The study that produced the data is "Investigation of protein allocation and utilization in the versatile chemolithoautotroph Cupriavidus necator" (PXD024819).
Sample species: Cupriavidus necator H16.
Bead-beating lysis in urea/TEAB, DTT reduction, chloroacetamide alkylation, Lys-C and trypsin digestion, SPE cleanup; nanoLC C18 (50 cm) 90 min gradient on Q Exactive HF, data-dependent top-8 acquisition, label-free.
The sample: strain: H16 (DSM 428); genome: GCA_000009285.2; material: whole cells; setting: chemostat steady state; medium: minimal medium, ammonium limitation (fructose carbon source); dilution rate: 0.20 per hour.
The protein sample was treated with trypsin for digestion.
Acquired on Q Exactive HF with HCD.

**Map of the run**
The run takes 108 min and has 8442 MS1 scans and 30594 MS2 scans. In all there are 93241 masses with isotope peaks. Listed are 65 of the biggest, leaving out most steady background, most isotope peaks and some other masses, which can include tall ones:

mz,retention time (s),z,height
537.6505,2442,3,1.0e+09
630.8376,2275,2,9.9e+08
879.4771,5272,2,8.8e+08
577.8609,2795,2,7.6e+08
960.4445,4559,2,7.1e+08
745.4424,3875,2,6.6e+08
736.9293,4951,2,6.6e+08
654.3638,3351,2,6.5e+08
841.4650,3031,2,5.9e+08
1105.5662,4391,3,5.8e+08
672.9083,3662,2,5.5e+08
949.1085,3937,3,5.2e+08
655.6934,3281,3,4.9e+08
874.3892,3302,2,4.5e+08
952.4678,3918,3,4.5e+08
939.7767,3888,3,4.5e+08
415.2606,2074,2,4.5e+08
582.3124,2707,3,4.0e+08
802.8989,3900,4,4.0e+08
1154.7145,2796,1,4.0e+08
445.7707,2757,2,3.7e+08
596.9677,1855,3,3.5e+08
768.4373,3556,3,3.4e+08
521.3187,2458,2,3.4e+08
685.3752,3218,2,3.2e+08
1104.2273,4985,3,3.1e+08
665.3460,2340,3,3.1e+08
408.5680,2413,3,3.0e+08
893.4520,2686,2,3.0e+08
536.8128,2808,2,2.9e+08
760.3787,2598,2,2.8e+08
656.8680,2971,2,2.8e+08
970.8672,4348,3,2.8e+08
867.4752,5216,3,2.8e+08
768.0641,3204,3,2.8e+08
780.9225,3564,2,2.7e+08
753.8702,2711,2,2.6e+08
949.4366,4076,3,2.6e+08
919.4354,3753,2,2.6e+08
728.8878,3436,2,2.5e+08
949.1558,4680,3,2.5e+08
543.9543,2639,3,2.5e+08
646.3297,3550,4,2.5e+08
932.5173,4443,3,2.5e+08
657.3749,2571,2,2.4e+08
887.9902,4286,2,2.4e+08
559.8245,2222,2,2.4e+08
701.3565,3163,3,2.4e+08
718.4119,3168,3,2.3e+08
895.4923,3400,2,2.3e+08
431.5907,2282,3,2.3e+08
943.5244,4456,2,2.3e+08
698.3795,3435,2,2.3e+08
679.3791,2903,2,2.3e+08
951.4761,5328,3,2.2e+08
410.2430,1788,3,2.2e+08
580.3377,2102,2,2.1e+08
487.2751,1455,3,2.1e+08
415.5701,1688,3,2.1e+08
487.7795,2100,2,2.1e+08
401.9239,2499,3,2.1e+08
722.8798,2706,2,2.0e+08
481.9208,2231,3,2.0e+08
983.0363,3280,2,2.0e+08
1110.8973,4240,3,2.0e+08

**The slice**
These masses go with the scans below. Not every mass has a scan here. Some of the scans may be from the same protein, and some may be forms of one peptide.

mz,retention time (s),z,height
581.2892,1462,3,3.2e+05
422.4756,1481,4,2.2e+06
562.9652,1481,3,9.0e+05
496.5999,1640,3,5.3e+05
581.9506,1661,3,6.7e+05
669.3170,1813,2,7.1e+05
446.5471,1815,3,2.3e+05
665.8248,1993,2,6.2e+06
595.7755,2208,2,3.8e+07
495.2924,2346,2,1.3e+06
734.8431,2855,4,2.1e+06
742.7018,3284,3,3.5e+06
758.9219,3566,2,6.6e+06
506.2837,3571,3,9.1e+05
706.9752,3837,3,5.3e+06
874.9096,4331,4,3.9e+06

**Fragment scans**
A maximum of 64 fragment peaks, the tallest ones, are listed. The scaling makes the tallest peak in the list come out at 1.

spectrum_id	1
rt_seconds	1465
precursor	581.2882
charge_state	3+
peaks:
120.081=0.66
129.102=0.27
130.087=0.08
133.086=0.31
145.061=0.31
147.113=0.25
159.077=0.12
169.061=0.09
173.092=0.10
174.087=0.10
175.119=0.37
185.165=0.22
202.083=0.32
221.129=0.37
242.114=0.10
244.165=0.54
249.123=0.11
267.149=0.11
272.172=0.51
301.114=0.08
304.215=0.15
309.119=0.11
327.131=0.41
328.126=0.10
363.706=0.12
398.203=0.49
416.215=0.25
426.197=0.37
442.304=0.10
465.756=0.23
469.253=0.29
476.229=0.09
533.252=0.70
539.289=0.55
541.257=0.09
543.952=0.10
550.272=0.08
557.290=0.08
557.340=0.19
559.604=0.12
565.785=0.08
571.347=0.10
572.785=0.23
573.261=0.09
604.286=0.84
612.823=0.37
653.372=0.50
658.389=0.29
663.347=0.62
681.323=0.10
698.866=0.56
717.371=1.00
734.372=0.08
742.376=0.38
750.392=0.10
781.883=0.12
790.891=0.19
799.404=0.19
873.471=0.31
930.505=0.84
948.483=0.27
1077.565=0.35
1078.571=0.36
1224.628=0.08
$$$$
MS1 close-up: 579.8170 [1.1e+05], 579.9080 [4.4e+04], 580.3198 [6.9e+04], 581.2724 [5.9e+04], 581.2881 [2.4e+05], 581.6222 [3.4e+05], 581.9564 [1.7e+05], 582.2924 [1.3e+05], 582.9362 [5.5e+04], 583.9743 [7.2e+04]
Sequence: GSNSATFFGSQTANKPK (confidence 99%)
Fragment matches:
y9+	930.505
immonium F	120.081
y12++	663.347
y13++	698.866
y10++	539.289
y2+	244.165
y14++	742.376
int TF-CO	221.129
y11++	612.823
y10+ M+1	1078.571
y10+	1077.565
int SN	202.083
y8+	873.471
b2+	145.061
y6+	658.389
y1-H2O+	129.102
y1+	147.113
y9++	465.756
y15++	799.404
y5+	557.340
y15-NH3++	790.891
int SA	159.077
int TF	249.123
int AT	173.092
b4-H2O+	328.126
int SN-CO	174.087
y11+	1224.628
y1-NH3+	130.087
Likely co-fragmented peptide: EGTGVIAGGPM(ox)R, charge 2, m/z 580.79; its peaks: y1+ 175.119, y4+ 476.229, y5+ 533.252, b6+ 557.290, y6+ 604.286, y7+ 717.371

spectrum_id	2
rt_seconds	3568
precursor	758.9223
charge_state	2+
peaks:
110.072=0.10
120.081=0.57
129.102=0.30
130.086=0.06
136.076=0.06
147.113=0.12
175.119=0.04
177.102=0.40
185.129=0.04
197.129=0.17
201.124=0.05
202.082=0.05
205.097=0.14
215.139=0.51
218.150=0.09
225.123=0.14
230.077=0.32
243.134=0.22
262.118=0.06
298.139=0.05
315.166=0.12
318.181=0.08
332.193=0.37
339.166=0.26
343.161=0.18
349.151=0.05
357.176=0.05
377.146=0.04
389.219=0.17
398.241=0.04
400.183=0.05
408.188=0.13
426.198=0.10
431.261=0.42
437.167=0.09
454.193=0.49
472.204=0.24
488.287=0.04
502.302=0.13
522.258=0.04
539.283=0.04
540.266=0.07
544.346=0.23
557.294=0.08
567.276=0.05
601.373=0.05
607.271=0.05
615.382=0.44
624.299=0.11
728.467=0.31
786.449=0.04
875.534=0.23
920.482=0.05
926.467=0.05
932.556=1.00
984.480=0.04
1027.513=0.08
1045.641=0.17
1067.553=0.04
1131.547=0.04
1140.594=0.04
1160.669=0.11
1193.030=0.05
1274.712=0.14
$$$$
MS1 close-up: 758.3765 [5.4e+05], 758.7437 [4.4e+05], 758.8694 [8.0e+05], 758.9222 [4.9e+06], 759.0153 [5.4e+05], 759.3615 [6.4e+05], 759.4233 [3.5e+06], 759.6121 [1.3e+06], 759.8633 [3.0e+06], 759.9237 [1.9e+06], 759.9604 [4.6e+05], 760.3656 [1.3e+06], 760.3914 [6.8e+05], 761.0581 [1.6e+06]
Sequence: ELNDLGFIAIVNAK (confidence 99%)
Fragment matches:
y9+	932.556
immonium F	120.081
a2+	215.139
b4-H2O+	454.193
y6+	615.382
y4+	431.261
int GF-CO	177.102
y3+	332.193
int ND	230.077
y7+	728.467
y1-H2O+	129.102
b3-H2O+	339.166
b4+	472.204
y8+	875.534
y5+	544.346
b2+	243.134
int LND	343.161
y10+	1045.641
int GFIA	389.219
int GF	205.097
b2-H2O+	225.123
y12+	1274.712
y3-NH3+	315.166
y1+	147.113
b6-H2O+	624.299
y11+	1160.669
y2+	218.150
int LGF	318.181
y1-NH3+	130.086
y2-NH3+	201.124
int ND-CO	202.082
b5-H2O+	567.276
int NDLG	400.183
b3+	357.176
int IA	185.129
int AIVN	398.241

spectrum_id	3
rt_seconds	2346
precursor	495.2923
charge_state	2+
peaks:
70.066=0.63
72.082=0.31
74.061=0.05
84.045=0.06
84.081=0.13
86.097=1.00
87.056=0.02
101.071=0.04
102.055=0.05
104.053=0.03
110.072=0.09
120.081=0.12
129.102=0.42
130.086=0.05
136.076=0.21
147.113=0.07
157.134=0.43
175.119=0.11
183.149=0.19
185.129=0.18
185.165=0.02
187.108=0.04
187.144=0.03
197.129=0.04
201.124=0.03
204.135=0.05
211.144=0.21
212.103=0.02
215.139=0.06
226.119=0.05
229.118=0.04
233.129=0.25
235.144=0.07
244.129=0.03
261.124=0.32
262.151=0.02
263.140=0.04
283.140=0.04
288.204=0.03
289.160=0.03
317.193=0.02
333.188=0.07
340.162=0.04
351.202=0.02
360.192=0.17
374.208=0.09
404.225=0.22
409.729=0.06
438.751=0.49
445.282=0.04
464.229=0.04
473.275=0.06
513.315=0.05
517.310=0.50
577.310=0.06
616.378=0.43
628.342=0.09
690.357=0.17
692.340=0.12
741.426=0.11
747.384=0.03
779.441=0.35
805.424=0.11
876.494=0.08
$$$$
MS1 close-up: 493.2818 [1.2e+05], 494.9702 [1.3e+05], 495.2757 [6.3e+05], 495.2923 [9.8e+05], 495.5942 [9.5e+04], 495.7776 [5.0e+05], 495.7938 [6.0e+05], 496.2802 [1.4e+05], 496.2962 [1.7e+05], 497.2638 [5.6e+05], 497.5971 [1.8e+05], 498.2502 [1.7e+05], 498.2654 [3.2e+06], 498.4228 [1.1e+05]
Sequence: LPYVLAASR (confidence 99%)
Fragment matches:
immonium L/I	86.097
immonium P	70.066
y5+	517.310
y8++	438.751
y6+	616.378
int LA-CO	157.134
y7+	779.441
int PY	261.124
immonium V	72.082
int PY-CO	233.129
y4+	404.225
immonium Y	136.076
b2+	211.144
a2+	183.149
int LA	185.129
int PYV	360.192
y1+	175.119
b3+	374.208
y8+	876.494
int YV-CO	235.144
y3+	333.188
b4+	473.275
int YV	263.140
a4+	445.282
y2+	262.151

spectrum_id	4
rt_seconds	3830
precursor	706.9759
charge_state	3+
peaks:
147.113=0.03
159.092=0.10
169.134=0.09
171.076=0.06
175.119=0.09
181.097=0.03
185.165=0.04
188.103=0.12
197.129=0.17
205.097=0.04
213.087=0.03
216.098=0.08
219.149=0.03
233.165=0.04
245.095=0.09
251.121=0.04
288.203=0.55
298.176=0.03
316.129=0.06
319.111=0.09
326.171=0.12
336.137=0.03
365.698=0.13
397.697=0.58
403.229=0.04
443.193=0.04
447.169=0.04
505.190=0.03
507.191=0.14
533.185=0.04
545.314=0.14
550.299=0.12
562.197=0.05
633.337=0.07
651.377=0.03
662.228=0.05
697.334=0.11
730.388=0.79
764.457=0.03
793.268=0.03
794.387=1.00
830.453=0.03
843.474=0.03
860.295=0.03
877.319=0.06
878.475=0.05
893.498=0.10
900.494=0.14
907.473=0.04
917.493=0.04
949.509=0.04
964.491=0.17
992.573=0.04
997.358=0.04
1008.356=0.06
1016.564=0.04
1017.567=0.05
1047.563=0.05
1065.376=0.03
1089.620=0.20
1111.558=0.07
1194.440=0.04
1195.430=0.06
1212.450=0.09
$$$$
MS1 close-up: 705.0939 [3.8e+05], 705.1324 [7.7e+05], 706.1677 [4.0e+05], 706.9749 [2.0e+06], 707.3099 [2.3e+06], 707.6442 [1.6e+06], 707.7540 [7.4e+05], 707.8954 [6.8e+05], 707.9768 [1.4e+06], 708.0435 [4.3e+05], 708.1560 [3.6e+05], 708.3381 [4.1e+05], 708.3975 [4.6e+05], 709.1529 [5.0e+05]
Sequence: no confident match

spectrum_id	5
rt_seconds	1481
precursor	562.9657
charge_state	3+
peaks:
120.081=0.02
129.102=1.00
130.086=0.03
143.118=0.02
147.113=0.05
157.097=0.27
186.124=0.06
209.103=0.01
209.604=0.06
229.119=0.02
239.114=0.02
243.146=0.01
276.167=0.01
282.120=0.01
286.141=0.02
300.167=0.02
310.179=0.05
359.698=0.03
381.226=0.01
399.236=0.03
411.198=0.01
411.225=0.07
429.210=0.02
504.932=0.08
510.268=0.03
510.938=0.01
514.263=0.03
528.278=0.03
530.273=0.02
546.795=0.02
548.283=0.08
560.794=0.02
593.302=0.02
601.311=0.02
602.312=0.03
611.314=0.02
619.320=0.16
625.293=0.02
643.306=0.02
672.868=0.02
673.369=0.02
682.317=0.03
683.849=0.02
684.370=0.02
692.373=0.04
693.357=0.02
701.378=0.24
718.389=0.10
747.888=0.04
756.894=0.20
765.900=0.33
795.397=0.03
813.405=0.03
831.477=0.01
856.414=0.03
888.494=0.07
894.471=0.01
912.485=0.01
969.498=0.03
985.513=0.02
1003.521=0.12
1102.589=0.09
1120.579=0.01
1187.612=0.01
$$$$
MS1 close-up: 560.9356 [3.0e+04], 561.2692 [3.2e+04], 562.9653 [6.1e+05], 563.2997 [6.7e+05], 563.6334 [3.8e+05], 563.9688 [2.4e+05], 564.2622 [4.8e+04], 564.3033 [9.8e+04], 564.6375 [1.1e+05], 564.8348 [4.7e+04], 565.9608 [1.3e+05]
Sequence: GVEGGGKVDGLVAHTYK (confidence 99%)
Fragment matches:
a2+	129.102
y15++	765.900
b2+	157.097
y14++	701.378
y15-H2O++	756.894
y5+	619.320
y9+	1003.521
y6+	718.389
y10+	1102.589
y4+	548.283
y3+	411.225
y8+	888.494
int GK	186.124
y1+	147.113
y2+	310.179
y14-H2O++	692.373
y1-NH3+	130.086
b10+	856.414
b11+	969.498
y6++	359.698
y13++ M+1	673.369
b8+	684.370
y13++	672.868
y4-H2O+	530.273
y5-H2O+	601.311
int GGGK	300.167
int HT	239.114
b3+	286.141
y9-H2O+	985.513
int VE	229.119
int GGK	243.146
y7+	831.477
int AH	209.103
y15+++	510.938

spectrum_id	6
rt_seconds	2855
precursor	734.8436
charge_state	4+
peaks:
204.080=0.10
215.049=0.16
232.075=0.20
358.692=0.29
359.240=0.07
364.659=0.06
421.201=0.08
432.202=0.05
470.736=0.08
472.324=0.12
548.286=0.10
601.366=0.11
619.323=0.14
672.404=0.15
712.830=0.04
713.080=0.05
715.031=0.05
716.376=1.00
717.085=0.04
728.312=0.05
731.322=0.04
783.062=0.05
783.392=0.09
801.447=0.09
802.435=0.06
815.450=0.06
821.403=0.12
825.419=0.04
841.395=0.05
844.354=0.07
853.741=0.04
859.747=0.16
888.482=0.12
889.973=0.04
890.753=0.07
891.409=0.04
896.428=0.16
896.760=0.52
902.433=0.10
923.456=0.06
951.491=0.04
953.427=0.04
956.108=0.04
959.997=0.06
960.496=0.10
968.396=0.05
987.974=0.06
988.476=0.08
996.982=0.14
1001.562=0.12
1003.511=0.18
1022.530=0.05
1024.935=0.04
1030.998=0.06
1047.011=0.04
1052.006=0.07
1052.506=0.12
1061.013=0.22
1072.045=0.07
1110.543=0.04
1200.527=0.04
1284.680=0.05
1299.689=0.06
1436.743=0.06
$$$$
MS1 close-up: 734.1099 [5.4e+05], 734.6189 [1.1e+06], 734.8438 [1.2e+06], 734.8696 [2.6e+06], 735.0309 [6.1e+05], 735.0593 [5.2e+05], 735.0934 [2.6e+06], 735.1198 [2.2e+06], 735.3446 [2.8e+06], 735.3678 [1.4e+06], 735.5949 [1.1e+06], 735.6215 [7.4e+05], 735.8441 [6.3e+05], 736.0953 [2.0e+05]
Sequence: no reliable match

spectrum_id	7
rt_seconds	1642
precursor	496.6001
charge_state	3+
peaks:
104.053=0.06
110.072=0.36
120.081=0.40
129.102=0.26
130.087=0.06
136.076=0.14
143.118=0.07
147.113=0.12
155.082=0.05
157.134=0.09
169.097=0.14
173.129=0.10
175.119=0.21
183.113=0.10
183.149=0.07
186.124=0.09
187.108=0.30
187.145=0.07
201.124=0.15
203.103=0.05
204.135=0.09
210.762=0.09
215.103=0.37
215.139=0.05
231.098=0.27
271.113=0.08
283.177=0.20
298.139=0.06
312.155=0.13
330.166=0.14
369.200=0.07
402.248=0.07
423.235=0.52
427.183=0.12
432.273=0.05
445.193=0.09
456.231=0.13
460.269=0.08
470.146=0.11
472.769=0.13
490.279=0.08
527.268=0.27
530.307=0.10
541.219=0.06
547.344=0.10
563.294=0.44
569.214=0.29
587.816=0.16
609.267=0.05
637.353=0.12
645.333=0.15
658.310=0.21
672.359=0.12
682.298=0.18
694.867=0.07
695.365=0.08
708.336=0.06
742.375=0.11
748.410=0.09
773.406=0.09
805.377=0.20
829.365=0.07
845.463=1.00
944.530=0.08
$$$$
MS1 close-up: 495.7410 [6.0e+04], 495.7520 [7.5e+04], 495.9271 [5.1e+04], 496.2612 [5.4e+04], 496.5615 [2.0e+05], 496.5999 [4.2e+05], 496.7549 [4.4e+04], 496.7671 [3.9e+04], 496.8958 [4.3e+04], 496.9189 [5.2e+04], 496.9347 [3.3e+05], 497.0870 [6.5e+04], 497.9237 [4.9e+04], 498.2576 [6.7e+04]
Sequence: VDVTEVPGKPGAYR (confidence 99%)
Fragment matches:
y8+	845.463
y8++	423.235
y5+	563.294
b2+	215.103
a2+	187.108
y1+	175.119
int PGK	283.177
y11++	587.816
immonium Y	136.076
int VTE	330.166
int VTE-H2O	312.155
y9++	472.769
y12++	637.353
int DVTE	445.193
y7+	748.410
y9+	944.530
y13++ M+1	695.365
y13++	694.867
Likely co-fragmented peptide: HGC(cam)DVIFMASHGR, charge 3, m/z 496.23; its peaks: y3+ 369.200, y4+ 456.231, b4+ 470.146, y5+ 527.268, b5+ 569.214, y6+ 658.310, b6+ 682.298, y7+ 805.377, b7+ 829.365

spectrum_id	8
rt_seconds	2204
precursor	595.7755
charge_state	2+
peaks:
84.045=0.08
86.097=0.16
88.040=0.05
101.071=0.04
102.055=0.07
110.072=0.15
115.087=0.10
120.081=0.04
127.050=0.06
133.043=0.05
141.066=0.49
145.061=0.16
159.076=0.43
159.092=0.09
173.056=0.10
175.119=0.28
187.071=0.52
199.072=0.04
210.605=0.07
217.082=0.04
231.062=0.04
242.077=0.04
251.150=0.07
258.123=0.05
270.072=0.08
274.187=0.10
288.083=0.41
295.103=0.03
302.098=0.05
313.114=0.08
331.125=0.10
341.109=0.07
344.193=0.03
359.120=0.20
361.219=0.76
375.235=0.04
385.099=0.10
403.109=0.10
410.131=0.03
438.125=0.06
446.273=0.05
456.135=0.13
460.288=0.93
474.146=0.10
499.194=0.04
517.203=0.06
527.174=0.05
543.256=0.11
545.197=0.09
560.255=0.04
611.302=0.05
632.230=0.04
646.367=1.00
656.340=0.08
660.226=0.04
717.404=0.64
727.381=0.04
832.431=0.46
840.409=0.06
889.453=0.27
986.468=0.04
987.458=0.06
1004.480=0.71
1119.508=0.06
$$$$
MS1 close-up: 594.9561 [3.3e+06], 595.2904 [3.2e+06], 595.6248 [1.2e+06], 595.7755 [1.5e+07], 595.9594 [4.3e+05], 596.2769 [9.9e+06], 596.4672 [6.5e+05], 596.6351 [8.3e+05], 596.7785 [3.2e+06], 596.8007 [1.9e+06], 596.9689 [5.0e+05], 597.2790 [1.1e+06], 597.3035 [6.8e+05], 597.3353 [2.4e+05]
Sequence: DADGC(cam)IEVVGR (confidence 65%) or another sequence or form (confidence 35%)
Fragment matches:
y9+	1004.480
b2+	187.071
y7+	832.431
a2+	159.076
y1+	175.119
y8+	889.453
b4+	359.120
immonium L/I	86.097
a4+	331.125
immonium E-H2O	84.045
b4-H2O+	341.109
immonium E	102.055
y9-NH3+	987.458
immonium C(cam)	133.043
a1+	88.040
b3+	302.098
b6+	632.230
y9-H2O+	986.468
Likely co-fragmented peptide: HLYEIASETQSEFTK, charge 3, m/z 594.96; its peaks: b2+ 251.150, b4+ 543.256, y5+ 611.302, b5+ 656.340, b6+ 727.381, y7+ 840.409

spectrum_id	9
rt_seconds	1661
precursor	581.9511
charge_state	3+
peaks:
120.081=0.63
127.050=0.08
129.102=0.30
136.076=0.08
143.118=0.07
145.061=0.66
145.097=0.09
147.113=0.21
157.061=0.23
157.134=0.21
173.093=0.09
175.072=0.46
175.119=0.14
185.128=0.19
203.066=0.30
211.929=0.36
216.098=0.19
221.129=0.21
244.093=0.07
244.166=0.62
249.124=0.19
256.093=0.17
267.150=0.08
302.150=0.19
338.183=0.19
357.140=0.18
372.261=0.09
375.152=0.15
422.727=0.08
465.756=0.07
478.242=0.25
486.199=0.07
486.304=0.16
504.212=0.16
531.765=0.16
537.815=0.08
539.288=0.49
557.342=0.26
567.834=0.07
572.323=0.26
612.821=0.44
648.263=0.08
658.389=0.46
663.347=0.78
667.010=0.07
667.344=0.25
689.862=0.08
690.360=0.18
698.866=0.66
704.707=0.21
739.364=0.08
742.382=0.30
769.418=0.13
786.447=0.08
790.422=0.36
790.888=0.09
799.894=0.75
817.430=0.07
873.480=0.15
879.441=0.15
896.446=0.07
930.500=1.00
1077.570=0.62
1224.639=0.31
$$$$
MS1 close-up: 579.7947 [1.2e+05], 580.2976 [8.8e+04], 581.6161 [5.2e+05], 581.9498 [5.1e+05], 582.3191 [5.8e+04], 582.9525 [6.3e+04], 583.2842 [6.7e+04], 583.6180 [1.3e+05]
Sequence: GSN(deam)SATFFGSQTANKPK isolated at M+1 (confidence 90%)
Fragment matches:
y9+	930.500
y12++	663.347
y15++	799.894
y13++	698.866
b2+	145.061
immonium F	120.081
y2+	244.166
y10+	1077.570
y10++	539.288
y6+	658.389
int SN(deam)-CO	175.072
y11++	612.821
y11+	1224.639
y1-H2O+	129.102
y14++	742.382
int SN(deam)	203.066
y5+	557.342
int TF-CO	221.129
y1+	147.113
int TF	249.124
int SQ	216.098
y13-H2O++ M+1	690.360
y4+	486.304
y8+	873.480
int N(deam)SAT	375.152
y7-NH3+	769.418
int AT-CO	145.097
y15-H2O++	790.888
y3+	372.261
int AT	173.093
y7+	786.447
b7-H2O+	648.263
b2-H2O+	127.050
y13-H2O++	689.862
y9++	465.756

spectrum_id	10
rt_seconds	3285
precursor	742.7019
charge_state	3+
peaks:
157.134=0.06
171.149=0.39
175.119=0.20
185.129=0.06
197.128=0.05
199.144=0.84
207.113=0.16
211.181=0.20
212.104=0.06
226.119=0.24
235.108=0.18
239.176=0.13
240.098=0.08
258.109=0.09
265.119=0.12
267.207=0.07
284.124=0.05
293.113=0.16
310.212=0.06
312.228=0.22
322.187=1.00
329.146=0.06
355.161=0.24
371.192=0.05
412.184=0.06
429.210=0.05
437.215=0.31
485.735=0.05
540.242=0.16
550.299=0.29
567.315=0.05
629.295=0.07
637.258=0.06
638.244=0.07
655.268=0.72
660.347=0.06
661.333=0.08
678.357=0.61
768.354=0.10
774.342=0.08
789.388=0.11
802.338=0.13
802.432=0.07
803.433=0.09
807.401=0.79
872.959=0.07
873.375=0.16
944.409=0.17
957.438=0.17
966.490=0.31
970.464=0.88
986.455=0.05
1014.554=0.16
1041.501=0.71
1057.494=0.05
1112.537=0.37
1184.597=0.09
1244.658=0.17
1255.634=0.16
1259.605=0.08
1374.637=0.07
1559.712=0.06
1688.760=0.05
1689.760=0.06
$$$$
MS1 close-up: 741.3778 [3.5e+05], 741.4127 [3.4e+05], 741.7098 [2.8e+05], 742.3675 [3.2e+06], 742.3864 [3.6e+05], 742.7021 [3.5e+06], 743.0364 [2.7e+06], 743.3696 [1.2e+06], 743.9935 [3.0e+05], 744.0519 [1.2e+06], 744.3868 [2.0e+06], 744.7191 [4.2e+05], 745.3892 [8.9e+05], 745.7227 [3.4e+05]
Sequence: VVIPQEGQDFAAYEQLDFR isolated at M+1 (confidence 99%)
Fragment matches:
y2+	322.187
y7+	970.464
b2+	199.144
y6+	807.401
int PQEGQD	655.268
y8+	1041.501
y5+	678.357
a2+	171.149
y9+	1112.537
b9+	966.490
y3+	437.215
y4+	550.299
int PQE	355.161
int PQ	226.119
b3+	312.228
y1+	175.119
int AY	235.108
y16++	957.438
int AY-CO	207.113
b12+	1255.634
int YE	293.113
int PQEGQ	540.242
int YE-CO	265.119
y6-H2O+	789.388
b11+	1184.597
int QE	258.109
y10+	1259.605
int QE-H2O	240.098
y5-NH3+	661.333
y11+	1374.637
y5-H2O+	660.347
int VIP	310.212
y14+ M+1	1689.760
y13+	1559.712
int PQEG	412.184
y7++	485.735
int EQL	371.192
y14+	1688.760

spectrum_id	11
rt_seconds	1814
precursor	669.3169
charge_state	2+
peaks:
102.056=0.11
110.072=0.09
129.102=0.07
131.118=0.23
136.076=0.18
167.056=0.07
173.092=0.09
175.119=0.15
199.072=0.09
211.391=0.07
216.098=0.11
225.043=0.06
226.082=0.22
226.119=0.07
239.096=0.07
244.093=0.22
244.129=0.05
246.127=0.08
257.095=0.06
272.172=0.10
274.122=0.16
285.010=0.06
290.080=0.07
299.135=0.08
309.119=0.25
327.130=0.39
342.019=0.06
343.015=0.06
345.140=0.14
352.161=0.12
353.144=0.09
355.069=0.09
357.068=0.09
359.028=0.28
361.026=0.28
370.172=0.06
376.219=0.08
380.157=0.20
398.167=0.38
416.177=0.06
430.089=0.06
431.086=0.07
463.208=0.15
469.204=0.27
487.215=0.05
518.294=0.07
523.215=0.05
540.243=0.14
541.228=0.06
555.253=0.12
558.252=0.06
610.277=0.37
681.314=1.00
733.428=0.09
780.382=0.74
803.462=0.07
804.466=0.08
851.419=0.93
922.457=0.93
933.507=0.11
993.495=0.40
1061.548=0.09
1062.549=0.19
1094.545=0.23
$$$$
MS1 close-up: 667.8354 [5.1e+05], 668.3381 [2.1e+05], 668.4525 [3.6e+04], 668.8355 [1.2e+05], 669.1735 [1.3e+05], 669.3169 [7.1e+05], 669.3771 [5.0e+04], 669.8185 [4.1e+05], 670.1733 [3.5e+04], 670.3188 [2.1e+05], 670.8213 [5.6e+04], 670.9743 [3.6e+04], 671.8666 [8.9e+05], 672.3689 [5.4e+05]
Sequence: ENTAAAVAFC(cam)QR (confidence 99%)
Fragment matches:
y5+	681.314
y8+	922.457
y7+	851.419
y6+	780.382
y9+	993.495
b3-H2O+	327.130
b4-H2O+	398.167
y4+	610.277
b5-H2O+	469.204
y10+	1094.545
b2-H2O+	226.082
b2+	244.093
y1+	175.119
y3+	463.208
b6-H2O+	540.243
b3+	345.140
a1+	102.056
a2+	216.098
int TA	173.092
int TAA-H2O	226.119
b6-NH3+	541.228
b6+	558.252
b4+	416.177
int TAA	244.129
b5+	487.215
Likely co-fragmented peptide: LC(cam)EEATLAATAGK, charge 2, m/z 667.83; its peaks: b2+ 274.122, y4+ 376.219, y6+ 518.294, y9+ 803.462, y11+ 1061.548

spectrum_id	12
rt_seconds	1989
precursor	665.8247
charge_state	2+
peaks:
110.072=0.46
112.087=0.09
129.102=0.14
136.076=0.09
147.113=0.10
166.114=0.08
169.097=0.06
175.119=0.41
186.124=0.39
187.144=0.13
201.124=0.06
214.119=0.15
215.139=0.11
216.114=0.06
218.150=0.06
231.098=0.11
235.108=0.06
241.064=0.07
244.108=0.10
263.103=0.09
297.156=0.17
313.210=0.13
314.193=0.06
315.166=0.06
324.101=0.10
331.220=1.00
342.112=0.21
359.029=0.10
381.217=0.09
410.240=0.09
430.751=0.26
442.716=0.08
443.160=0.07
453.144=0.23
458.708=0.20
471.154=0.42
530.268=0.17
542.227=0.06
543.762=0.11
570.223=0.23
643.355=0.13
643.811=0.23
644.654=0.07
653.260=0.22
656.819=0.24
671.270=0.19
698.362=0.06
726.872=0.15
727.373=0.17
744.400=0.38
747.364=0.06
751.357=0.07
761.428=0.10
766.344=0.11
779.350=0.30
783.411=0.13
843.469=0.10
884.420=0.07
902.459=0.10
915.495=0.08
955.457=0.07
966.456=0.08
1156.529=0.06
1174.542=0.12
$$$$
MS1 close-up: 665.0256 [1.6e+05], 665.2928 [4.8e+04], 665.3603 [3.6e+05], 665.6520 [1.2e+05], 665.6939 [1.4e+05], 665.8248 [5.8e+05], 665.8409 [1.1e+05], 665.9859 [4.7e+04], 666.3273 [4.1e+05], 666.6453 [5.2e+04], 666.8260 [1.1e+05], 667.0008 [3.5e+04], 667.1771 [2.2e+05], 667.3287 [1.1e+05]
Sequence: C(pyrocam)PTEVTITDRR (confidence 75%) or another sequence or form (confidence 25%)
Fragment matches:
y2+	331.220
b4+	471.154
y1+	175.119
y6-NH3+	744.400
y7++	430.751
precursor-H2O++	656.819
b5+	570.223
b4-H2O+	453.144
b6-H2O+	653.260
b3+	342.112
b6+	671.270
y4-NH3+	530.268
y2-H2O+	313.210
int TI-CO	187.144
y5-NH3+	643.355
int TI	215.139
b7-H2O+	766.344
int TE	231.098
y7-NH3+	843.469
y6+	761.428
b3-H2O+	324.101
y6++	381.217
immonium R-NH3	112.087
a4+	443.160
b2+	241.064
b10+	1156.529
a5+	542.227
int VT	201.124
y2-NH3+	314.193

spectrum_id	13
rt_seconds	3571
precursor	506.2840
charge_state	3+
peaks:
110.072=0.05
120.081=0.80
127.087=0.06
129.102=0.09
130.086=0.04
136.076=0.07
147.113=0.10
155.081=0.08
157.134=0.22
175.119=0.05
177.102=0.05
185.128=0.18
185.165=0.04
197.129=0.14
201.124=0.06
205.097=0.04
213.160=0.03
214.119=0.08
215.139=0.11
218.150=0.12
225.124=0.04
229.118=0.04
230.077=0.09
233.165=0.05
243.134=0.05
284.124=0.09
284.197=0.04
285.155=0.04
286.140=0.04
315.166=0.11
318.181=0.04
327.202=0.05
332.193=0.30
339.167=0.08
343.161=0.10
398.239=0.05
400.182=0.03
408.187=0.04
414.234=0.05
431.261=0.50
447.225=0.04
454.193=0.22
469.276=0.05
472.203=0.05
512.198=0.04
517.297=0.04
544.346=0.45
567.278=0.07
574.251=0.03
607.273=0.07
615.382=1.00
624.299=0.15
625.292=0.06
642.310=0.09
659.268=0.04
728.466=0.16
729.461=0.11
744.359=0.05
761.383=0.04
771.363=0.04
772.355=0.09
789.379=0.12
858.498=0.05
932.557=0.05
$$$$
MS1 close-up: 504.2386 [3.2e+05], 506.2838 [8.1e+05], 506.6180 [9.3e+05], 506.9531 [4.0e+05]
The same neutral mass as scan 2, at another charge and at about the same time. Shared peaks include that scan's y1+, y2+, y3+, y4+, y5+, y6+, y7+ and y9+.
Sequence: ELNDLGFIAIVNAK (confidence 99%)
Fragment matches:
y6+	615.382
immonium F	120.081
y4+	431.261
y5+	544.346
y3+	332.193
int IA-CO	157.134
b4-H2O+	454.193
int IA	185.128
y7+	728.466
b6-H2O+	624.299
b7+	789.379
y2+	218.150
a2+	215.139
y3-NH3+	315.166
int LND	343.161
y1+	147.113
b6+	642.310
b7-NH3+	772.355
y1-H2O+	129.102
int ND	230.077
b3-H2O+	339.167
int VN	214.119
b5-H2O+	567.278
y2-NH3+	201.124
y9+	932.557
int IVN	327.202
b2+	243.134
int AIVN	398.239
int GF-CO	177.102
b4+	472.203
y4-NH3+	414.234
int IV-CO	185.165
b7-H2O+	771.363
b2-H2O+	225.124
int DL	229.118
int LGF	318.181
int GF	205.097
a7+	761.383
y1-NH3+	130.086
int DLG	286.140
int VNA	285.155
int AIV	284.197
int NDLG	400.182
int IV	213.160

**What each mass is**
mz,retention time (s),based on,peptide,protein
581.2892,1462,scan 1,GSNSATFFGSQTANKPK,tssC
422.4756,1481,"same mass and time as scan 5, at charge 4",GVEGGGKVDGLVAHTYK,tssC
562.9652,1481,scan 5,GVEGGGKVDGLVAHTYK,tssC
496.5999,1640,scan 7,VDVTEVPGKPGAYR,tssC
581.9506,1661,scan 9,GSN(deam)SATFFGSQTANKPK isolated at M+1,tssC
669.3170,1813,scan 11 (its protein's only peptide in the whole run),ENTAAAVAFC(cam)QR,queE (rests on one peptide)
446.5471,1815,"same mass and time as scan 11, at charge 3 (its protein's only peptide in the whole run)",ENTAAAVAFC(cam)QR,queE (rests on one peptide)
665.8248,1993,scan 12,C(pyrocam)PTEVTITDRR (uncertain),"tssC, if the peptide is right"
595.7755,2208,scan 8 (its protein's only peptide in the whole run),DADGC(cam)IEVVGR (uncertain),"Long-chain fatty acid--CoA ligase (A0A1U9URL6), if the peptide is right (rests on one peptide)"
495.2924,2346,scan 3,LPYVLAASR,tssC
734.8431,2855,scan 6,unknown,-
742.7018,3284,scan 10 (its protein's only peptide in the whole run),VVIPQEGQDFAAYEQLDFR isolated at M+1,queE (rests on one peptide)
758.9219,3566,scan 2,ELNDLGFIAIVNAK,tssC
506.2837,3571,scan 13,ELNDLGFIAIVNAK,tssC
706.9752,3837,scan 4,unknown,-
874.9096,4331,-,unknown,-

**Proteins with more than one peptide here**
- Scans 1, 2, 3, 5, 7, 9 and 13: 5 peptides of Type VI secretion system contractile sheath large subunit (tssC, Q0JYF9). These scans cover residues 312-328, 351-381, 398-406 and 461-474 of its 503 residues. Scan 12 may belong here too.
- Scans 10 and 11: 2 peptides of 7-carboxy-7-deazaguanine synthase (queE, Q0KAE5). These scans cover residues 151-169 and 183-194 of its 211 residues.